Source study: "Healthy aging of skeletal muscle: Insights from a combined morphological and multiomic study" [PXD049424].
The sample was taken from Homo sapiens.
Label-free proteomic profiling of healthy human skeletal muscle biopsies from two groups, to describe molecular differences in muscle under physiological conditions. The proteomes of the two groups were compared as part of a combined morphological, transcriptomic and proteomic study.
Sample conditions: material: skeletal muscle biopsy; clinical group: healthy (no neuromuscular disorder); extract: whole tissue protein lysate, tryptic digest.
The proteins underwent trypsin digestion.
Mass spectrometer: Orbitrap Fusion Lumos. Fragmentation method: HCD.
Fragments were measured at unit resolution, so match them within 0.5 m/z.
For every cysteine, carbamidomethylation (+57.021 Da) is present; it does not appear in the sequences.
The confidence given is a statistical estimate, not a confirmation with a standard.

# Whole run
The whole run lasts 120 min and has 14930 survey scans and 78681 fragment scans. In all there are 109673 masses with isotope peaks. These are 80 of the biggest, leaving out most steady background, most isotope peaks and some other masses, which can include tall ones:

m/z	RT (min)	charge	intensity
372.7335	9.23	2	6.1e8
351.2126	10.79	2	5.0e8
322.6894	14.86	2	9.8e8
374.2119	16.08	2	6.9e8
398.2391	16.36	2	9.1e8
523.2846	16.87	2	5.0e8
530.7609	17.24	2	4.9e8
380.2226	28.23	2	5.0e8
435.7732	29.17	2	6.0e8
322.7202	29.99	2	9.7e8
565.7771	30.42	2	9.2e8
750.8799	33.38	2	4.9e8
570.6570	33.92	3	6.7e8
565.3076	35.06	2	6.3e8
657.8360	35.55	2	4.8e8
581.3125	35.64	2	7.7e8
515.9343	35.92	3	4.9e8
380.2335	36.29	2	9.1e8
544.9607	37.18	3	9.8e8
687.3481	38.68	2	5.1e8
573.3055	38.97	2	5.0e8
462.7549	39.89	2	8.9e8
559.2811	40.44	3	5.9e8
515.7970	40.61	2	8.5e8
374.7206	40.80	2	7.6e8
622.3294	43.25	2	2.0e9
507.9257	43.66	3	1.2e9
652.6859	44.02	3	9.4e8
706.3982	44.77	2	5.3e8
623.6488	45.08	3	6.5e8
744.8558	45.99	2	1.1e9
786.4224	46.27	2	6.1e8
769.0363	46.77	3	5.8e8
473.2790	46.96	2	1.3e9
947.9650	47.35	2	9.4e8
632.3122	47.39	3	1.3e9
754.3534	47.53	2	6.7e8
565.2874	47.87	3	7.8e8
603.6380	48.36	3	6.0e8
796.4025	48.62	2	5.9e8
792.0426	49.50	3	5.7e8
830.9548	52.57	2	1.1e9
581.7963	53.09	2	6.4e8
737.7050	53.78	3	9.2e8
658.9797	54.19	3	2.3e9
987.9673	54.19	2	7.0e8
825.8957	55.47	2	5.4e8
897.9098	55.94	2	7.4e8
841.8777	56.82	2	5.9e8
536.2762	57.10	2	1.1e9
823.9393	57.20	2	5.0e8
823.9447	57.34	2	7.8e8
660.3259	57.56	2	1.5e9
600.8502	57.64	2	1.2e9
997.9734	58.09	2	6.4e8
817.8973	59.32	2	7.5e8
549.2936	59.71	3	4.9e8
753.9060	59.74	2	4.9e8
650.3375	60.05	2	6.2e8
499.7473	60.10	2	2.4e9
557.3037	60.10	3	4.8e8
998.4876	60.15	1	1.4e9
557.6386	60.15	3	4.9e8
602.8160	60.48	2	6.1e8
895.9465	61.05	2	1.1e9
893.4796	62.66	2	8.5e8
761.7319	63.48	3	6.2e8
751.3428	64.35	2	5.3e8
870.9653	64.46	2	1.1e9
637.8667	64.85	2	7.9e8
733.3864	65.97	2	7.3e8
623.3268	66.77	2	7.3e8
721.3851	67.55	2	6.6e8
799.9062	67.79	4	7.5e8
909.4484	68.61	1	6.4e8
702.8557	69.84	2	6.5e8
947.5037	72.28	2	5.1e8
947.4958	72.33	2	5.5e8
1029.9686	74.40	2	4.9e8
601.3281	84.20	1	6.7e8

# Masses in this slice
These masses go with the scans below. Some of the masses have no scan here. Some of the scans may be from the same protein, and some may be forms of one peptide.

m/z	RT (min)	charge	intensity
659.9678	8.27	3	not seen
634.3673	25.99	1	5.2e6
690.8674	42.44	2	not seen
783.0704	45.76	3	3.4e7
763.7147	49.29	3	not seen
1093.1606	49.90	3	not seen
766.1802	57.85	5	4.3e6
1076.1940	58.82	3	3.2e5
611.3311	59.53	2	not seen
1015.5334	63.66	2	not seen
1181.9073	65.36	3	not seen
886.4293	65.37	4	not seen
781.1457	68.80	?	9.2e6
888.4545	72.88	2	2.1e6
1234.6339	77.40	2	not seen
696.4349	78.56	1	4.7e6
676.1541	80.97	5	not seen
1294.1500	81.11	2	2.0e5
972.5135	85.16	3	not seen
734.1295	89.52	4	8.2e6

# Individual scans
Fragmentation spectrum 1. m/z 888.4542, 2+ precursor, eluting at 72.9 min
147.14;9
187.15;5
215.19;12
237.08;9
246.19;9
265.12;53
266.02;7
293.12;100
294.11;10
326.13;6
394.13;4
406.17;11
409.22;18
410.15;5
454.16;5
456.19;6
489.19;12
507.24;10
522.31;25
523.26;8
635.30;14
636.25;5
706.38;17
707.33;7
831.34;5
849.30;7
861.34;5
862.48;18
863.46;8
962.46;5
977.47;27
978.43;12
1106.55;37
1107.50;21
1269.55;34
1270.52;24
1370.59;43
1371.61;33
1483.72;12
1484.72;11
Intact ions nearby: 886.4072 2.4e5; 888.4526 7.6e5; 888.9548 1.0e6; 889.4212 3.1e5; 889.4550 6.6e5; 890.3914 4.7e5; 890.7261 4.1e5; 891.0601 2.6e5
Labelled peaks:
y1 147.14
y2 246.19
y3 409.22
y4 522.31
y6 706.38
y8 862.48
y9 977.47
y10 1106.55
y11 1269.55
y12 1370.59
y13 1483.72
b2 293.12
b3 406.17
b4 507.24
b4-H2O 489.19
a2 265.12
y5 or y11^2+ 635.30
y3 M+1 410.15
y4 M+1 523.26
y6 M+1 707.33
y8 M+1 863.46
y9 M+1 978.43
y10 M+1 1107.50
y11 M+1 1270.52
y12 M+1 1371.61
y13 M+1 1484.72
Top hit: YEITYEDGVAILYVK, probability 99%

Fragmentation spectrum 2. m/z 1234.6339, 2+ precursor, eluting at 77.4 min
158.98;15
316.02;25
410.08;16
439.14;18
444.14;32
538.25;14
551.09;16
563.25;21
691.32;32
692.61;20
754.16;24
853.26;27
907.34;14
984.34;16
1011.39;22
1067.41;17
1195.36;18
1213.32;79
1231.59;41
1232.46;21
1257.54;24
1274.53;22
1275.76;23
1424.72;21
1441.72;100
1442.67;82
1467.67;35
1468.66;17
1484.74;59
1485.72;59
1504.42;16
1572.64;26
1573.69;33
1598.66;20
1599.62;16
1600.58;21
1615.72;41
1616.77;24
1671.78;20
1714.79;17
Labelled peaks:
y4 563.25
y5 691.32
y7 907.34
y12 1484.74
y13 1615.72
y14 1714.79
b2 316.02
b3 444.14
b5 754.16
b6 853.26
b7 984.34
y10-NH3 1257.54
y12-NH3 1467.67
y13-NH3 1598.66
y10 or b10-NH3 1274.53
y12-NH3 M+1 1468.66
y12 M+1 1485.72
y13-NH3 M+1 1599.62
y13 M+1 1616.77
Top hit: WEQFYVMPLPR(+0.98)ITDQYRPK, probability 90%

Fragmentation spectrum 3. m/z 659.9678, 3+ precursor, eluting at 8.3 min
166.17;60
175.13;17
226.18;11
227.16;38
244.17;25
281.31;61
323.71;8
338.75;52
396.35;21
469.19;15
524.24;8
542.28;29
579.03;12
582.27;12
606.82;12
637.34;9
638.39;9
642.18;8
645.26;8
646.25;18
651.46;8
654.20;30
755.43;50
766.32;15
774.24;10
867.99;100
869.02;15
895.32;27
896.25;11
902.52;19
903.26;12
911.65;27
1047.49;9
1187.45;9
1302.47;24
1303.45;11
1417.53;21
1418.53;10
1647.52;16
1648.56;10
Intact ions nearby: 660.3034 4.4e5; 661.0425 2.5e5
Labelled peaks:
y1 175.13
y2^2+ 166.17
y4^2+ 281.31
y5^2+ 338.75
y6^2+ 396.35
y8^2+ 542.28
y9^2+ 606.82
y12^2+ 755.43
y14^2+ 867.99
y14^3+ 579.03
b2 244.17
b4 469.19
b6 637.34
b7 766.32
b8 895.32
b10 1187.45
b11 1302.47
b12 1417.53
b14 1647.52
b15^2+ 902.52
y6-NH3 774.24
y7-NH3 903.26
precursor-H2O^3+ 654.20
b8 M+1 896.25
b11 M+1 1303.45
b12 M+1 1418.53
b14 M+1 1648.56
Top hit: SRPQPAEEYEDDTERR, probability 99%

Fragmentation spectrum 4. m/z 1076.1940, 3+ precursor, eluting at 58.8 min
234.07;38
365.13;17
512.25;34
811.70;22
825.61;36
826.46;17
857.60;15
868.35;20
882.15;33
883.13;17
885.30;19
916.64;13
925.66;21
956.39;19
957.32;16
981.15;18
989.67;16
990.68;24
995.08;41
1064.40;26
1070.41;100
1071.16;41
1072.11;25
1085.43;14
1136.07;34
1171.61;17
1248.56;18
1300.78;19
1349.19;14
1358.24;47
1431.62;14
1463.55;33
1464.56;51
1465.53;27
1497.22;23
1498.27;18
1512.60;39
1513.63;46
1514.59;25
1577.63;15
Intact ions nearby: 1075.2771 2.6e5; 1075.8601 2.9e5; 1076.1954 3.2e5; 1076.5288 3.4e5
Labelled peaks: none made
Top hit: no confident match

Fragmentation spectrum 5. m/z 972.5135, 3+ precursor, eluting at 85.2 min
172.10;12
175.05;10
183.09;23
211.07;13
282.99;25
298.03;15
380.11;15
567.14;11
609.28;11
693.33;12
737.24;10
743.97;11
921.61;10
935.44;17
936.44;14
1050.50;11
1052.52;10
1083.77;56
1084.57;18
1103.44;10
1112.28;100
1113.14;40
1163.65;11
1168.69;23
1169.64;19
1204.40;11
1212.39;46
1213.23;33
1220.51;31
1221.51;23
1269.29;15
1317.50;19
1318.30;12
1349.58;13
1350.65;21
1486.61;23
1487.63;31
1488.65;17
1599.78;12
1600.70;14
Labelled peaks:
y1 175.05
y5 609.28
y7 935.44
y8 1050.50
y9 1163.65
y10 1220.51
y11 1349.58
y12 1486.61
y12^2+ 743.97
y13 1599.78
y15^2+ 921.61
y18^2+ 1083.77
y19^2+ 1112.28
y20^2+ 1168.69
y21^2+ 1212.39
y23^2+ 1317.50
b3 282.99
b4 380.11
b7 693.33
y19-NH3^2+ or y19-H2O^2+ 1103.44
y10 M+1 1221.51
y13 M+1 1600.70
Top hit: D(-18.01)GQPLSLGPNIEIIHEGLDYYALHIR, probability 85%

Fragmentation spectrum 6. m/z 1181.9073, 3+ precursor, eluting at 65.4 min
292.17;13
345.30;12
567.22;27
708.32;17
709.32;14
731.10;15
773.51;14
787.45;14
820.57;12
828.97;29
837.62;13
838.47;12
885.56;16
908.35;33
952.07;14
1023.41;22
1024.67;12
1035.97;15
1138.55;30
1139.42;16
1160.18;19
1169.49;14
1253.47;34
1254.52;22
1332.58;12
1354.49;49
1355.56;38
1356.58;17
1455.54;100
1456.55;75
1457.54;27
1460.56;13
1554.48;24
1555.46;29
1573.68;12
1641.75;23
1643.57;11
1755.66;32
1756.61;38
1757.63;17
Labelled peaks:
y3 345.30
y6 708.32
y8 908.35
y9 1023.41
y10 1138.55
y11 1253.47
y12 1354.49
y13 1455.54
y14 1554.48
y15 1641.75
y16 1756.61
b2 292.17
b10 1169.49
b11 1332.58
b12 1460.56
b13 1573.68
b13^2+ 787.45
b16^2+ 952.07
b14-H2O^2+ 828.97
b15-H2O^2+ 885.56
b18-H2O^2+ 1035.97
b12^2+ or b19^3+ 731.10
y10 M+1 1139.42
y11 M+1 1254.52
y12 M+1 1355.56
y13 M+1 1456.55
y16 M+1 1757.63
Top hit: KYTFESDKGLYQLTIN(+0.98)SVTTDDDAEYTVVAR, probability 60%; KYTFESDKGLYQLTINSVTTDDDAEYTVVAR at M+1, probability 25%; KYTFESDKGLYQ(+0.98)LTINSVTTDDDAEYTVVAR, probability 10%

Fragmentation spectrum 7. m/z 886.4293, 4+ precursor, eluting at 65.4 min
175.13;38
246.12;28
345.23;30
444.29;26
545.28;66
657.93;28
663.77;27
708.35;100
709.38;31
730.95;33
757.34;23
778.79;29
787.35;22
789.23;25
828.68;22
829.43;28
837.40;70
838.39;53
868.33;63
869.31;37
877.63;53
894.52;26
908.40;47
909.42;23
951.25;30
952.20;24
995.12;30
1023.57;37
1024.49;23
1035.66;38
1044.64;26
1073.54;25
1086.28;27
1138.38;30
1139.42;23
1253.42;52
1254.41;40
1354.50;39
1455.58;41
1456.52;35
Labelled peaks:
y1 175.13
y2 246.12
y3 345.23
y4 444.29
y5 545.28
y6 708.35
y7 837.40
y8 908.40
y9 1023.57
y10 1138.38
y11 1253.42
y12 1354.50
y13 1455.58
b12^2+ 730.95
b13^2+ 787.35
b15^2+ 894.52
b16^2+ 951.25
b17^2+ 995.12
b17^3+ 663.77
b18^2+ 1044.64
b18-H2O^2+ 1035.66
b19-H2O^2+ 1086.28
y6 M+1 709.38
y8 M+1 909.42
y9 M+1 1024.49
y10 M+1 1139.42
y11 M+1 1254.41
y13 M+1 1456.52
Top hit: KYTFESDKGLYQLTINSVTTDDDAEYTVVAR, probability 90%

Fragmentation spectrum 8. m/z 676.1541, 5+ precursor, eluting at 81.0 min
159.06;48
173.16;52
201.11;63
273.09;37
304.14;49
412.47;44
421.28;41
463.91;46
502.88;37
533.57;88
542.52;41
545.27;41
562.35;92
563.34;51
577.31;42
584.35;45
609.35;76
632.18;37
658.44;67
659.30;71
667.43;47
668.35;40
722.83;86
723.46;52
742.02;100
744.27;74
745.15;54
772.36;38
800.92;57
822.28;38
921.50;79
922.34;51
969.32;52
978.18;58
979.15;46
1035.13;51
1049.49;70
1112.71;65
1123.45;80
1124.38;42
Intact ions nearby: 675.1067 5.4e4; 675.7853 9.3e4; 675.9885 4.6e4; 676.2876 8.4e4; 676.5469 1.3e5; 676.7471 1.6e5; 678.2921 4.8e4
Labelled peaks:
y5 609.35
y6 772.36
y16^2+ 978.18
y17^2+ 1035.13
y18^3+ 722.83
y19^3+ 742.02
b6 744.27
b7^2+ 421.28
y15^2+ or y24^3+ 921.50
imm W 159.06
Top hit: WEKDGQPLSLGPNIEIIHEGLDYYALHIR, probability 90%

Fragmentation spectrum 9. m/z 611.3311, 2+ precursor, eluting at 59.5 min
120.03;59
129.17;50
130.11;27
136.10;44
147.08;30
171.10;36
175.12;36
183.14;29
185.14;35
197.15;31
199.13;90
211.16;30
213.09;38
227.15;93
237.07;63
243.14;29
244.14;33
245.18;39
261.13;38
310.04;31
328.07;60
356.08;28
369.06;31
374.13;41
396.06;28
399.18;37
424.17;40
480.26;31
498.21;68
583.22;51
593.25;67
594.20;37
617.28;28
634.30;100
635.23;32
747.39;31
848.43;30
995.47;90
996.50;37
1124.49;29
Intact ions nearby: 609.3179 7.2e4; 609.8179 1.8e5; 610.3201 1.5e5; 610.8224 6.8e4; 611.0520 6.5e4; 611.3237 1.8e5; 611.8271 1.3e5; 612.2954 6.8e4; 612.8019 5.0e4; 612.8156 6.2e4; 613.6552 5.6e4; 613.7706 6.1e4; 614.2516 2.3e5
Labelled peaks:
y1 147.08
y2 261.13
y3 424.17
y5 634.30
y6 747.39
y7 848.43
y8 995.47
y8^2+ 498.21
y9 1124.49
b2 227.15
b3 374.13
y2-H2O 243.14
y5-NH3 617.28
b3-H2O 356.08
a2 199.13
imm F 120.03
imm Y 136.10
y5 M+1 635.23
y8 M+1 996.50
Top hit: PEFTLPLYNK, probability 99%

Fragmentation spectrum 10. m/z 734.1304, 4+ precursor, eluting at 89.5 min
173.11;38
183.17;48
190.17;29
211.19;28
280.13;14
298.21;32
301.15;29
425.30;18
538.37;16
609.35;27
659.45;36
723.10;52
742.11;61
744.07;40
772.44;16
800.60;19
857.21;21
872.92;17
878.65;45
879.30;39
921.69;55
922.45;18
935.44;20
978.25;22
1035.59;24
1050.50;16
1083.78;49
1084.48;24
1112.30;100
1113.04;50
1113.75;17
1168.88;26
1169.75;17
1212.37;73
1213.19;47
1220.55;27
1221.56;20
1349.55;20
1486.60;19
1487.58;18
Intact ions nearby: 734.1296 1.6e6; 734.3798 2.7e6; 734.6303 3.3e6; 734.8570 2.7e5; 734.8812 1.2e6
Against scan 5, this peptide measures about 17.97 Da heavier. Shared peaks include scan 5's y11, y12, y12^2+, y15^2+, y18^2+, y19^2+, y20^2+ and y21^2+. Moved by the same mass: that scan's b3 to 301.15.
Labelled peaks:
y3 425.30
y4 538.37
y5 609.35
y6 772.44
y7 935.44
y8 1050.50
y10 1220.55
y11 1349.55
y12 1486.60
y12^2+ 744.07
y13^2+ 800.60
y14^2+ 857.21
y15^2+ 921.69
y16^2+ 978.25
y18^2+ 1083.78
y18^3+ 723.10
y19^2+ 1112.30
y19^3+ 742.11
y20^2+ 1168.88
y21^2+ 1212.37
y23^3+ 878.65
b2 173.11
b3 301.15
y12 M+1 1487.58
Top hit: DGQPLSLGPNIEIIHEGLDYYALHIR, probability 90%

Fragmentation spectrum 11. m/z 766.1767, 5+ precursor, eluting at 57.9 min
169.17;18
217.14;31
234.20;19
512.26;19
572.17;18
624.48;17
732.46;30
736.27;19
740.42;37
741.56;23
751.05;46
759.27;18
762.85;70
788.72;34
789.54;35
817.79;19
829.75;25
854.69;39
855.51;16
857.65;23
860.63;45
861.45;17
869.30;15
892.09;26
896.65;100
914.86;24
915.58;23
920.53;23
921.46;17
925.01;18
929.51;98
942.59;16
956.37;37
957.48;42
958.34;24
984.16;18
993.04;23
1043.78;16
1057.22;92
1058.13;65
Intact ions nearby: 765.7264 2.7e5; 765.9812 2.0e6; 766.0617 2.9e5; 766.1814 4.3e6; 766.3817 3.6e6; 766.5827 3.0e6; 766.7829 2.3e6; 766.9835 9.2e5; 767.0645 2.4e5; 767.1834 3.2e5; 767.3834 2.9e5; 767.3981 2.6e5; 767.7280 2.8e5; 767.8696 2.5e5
Labelled peaks:
y2 234.20
y4 512.26
y6 740.42
y7 869.30
y8 956.37
y10^2+ 624.48
y12^2+ 732.46
y14^2+ 857.65
b15^2+ 892.09
b16^2+ 942.59
b17^2+ 993.04
b18^2+ 1057.22
b19^3+ 751.05
b21^3+ 817.79
b22^3+ 860.63
b23^3+ 914.86
b17-H2O^2+ 984.16
a2 217.14
b24^3+ or b8-NH3 957.48
y6 M+1 741.56
Top hit: IMAEREDEELLRPVTTTQHLSEYKSELDFMSK at M+1, probability 25%; IMAEREDEELLRPVTTTQ(+0.98)HLSEYKSELDFMSK, probability 10%; IMAER(+0.98)EDEELLRPVTTTQHLSEYKSELDFMSK, probability 5%

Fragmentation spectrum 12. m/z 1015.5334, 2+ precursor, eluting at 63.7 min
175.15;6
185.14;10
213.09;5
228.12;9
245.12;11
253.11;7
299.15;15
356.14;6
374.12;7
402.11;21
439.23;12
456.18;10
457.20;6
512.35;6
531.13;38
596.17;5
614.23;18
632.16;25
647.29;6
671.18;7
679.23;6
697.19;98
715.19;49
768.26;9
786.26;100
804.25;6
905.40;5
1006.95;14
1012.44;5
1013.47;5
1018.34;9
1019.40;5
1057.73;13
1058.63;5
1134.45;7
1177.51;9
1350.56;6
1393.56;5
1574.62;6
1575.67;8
Labelled peaks:
y1 175.15
y4 456.18
y6 614.23
y9 905.40
y10 1018.34
b4 512.35
b8 1012.44
b14 1574.62
y2-NH3 245.12
y4-NH3 439.23
y6-H2O 596.17
b2-NH3 253.11
y10 M+1 1019.40
Top hit: LRLEEELELGFSASPPSR, probability 90%

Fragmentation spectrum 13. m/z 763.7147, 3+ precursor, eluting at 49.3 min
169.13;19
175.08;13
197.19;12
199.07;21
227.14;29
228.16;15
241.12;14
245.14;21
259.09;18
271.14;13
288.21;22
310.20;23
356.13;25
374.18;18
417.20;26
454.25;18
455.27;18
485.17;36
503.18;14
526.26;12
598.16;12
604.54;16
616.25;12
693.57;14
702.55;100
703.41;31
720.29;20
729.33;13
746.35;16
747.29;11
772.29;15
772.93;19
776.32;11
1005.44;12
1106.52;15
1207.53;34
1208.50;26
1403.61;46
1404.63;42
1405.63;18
Labelled peaks:
y2 310.20
y4 526.26
y6 776.32
y8 1005.44
y9 1106.52
y10 1207.53
y10^2+ 604.54
y12 1403.61
y12^2+ 702.55
b2 245.14
b3 374.18
b4 503.18
b5 616.25
b6 729.33
b2-H2O 227.14
b3-H2O 356.13
b4-H2O 485.17
b5-H2O 598.16
b12^2+ or y12-H2O^2+ 693.57
y10 M+1 1208.50
y12 M+1 1404.63
Top hit: EDEELLR(+0.98)PVTTTQHLSEYK, probability 99%

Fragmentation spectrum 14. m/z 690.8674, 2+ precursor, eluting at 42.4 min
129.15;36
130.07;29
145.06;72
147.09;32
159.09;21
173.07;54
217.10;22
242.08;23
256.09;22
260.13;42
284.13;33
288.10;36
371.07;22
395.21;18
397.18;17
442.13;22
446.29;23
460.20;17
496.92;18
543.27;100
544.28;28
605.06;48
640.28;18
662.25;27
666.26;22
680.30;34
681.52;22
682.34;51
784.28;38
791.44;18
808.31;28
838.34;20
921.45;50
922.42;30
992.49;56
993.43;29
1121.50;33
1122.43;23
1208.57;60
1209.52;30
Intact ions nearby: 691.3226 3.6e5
Labelled peaks:
y1 147.09
y2 260.13
y3 446.29
y4 543.27
y5 680.30
y6 808.31
y7 921.45
y8 992.49
y8^2+ 496.92
y9 1121.50
y10 1208.57
y10^2+ 605.06
y11^2+ 640.28
b2 173.07
b5 460.20
b8 838.34
y5-H2O 662.25
y6-NH3 791.44
b4-H2O 371.07
b5-H2O 442.13
a2 145.06
b3-H2O or y2-H2O 242.08
imm W 159.09
y4 M+1 544.28
y7 M+1 922.42
y8 M+1 993.43
y9 M+1 1122.43
y10 M+1 1209.52
Top hit: TASEALQHPWLK, probability 99%

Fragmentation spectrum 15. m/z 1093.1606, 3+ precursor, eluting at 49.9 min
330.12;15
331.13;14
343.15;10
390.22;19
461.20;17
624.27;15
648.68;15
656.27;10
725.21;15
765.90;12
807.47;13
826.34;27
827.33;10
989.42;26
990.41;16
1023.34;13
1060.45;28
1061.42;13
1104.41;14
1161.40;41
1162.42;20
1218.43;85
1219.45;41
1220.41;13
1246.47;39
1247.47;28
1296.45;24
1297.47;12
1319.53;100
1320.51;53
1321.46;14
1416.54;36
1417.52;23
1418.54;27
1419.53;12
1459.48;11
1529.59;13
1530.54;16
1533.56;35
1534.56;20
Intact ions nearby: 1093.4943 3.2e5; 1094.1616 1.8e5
Labelled peaks:
y3 390.22
y4 461.20
y5 624.27
y6 725.21
y7 826.34
y8 989.42
y9 1104.41
y10 1161.40
y11 1218.43
y12 1319.53
y13 1418.54
y14 1533.56
b9 1023.34
b12 1296.45
b12^2+ 648.68
b13 1459.48
b14 1530.54
b14^2+ 765.90
b15-H2O^2+ 807.47
y7 M+1 827.33
y8 M+1 990.41
y10 M+1 1162.42
y11 M+1 1219.45
b12 M+1 1297.47
y12 M+1 1320.51
y13 M+1 1419.53
y14 M+1 1534.56
Top hit: AVCTNYKGEASDYATLDVTGGDYTTYASQR, probability 99%

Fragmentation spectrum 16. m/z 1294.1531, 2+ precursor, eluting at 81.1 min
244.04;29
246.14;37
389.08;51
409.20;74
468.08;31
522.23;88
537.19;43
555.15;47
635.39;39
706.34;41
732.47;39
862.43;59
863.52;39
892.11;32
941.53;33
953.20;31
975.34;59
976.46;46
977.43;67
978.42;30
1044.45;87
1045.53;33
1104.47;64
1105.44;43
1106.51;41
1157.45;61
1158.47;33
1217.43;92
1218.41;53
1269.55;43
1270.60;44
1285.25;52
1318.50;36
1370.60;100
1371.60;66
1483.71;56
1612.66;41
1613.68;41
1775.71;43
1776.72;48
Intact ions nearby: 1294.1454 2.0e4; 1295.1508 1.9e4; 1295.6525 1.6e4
Against scan 1, the neutral mass is about 811.40 Da heavier. Recurring here: scan 1's y3, y4, y6, y8, y9, y11, y12 and y13. Shifted by that mass: that scan's b2 to 1104.47 (b9 here), b3 to 1217.43 (b10 here), b4 to 1318.50 (b11 here).
Labelled peaks:
y2 246.14
y3 409.20
y4 522.23
y6 706.34
y8 862.43
y9 977.43
y11 1269.55
y12 1370.60
y13 1483.71
y14 1612.66
y15 1775.71
b4 468.08
b5 555.15
b8 975.34
b9 1104.47
b10 1217.43
b11 1318.50
b16^2+ 941.53
b5-H2O 537.19
y5 or y11^2+ 635.39
precursor-H2O^2+ 1285.25
y8 M+1 863.52
b8 M+1 976.46
y9 M+1 978.42
b9 M+1 1105.44
b10 M+1 1218.41
y12 M+1 1371.60
y14 M+1 1613.68
y15 M+1 1776.72
Top hit: (-17.03)-QLENSEKYEITYEDGVAILYVK, probability 90%

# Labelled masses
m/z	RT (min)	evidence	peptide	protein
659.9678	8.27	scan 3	SRPQPAEEYEDDTERR	TTN
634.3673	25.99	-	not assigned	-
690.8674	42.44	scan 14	TASEALQHPWLK	TTN
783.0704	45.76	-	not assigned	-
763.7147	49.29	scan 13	EDEELLR(+0.98)PVTTTQHLSEYK	TTN
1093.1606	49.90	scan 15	AVCTNYKGEASDYATLDVTGGDYTTYASQR	TTN
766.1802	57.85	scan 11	IMAEREDEELLRPVTTTQHLSEYKSELDFMSK at M+1 (only a guess)	TTN, if the peptide is right
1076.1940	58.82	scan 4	not assigned	-
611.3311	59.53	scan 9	PEFTLPLYNK	TTN
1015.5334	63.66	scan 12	LRLEEELELGFSASPPSR	TTN
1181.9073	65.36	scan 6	KYTFESDKGLYQLTIN(+0.98)SVTTDDDAEYTVVAR (modification uncertain)	TTN
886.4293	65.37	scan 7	KYTFESDKGLYQLTINSVTTDDDAEYTVVAR	TTN
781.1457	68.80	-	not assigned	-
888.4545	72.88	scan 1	YEITYEDGVAILYVK	TTN
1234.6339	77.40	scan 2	WEQFYVMPLPR(+0.98)ITDQYRPK	TTN
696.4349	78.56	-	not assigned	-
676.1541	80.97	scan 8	WEKDGQPLSLGPNIEIIHEGLDYYALHIR	TTN
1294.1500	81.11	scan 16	(-17.03)-QLENSEKYEITYEDGVAILYVK	TTN
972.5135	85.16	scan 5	D(-18.01)GQPLSLGPNIEIIHEGLDYYALHIR	TTN
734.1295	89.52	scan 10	DGQPLSLGPNIEIIHEGLDYYALHIR	TTN

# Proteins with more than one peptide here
- Scans 1, 2, 3, 5, 6, 7, 8, 9, 10, 12, 13, 14, 15 and 16: 12 peptides of Titin (TTN, Q8WZ42). These scans cover residues 32422-32433, 32535-32556, 32617-32626, 32665-32695, 32755-32783, 32959-32977, 33040-33057, 33128-33146, 33219-33234 and 33373-33402 of its 34350 residues. Scan 11 may belong here too.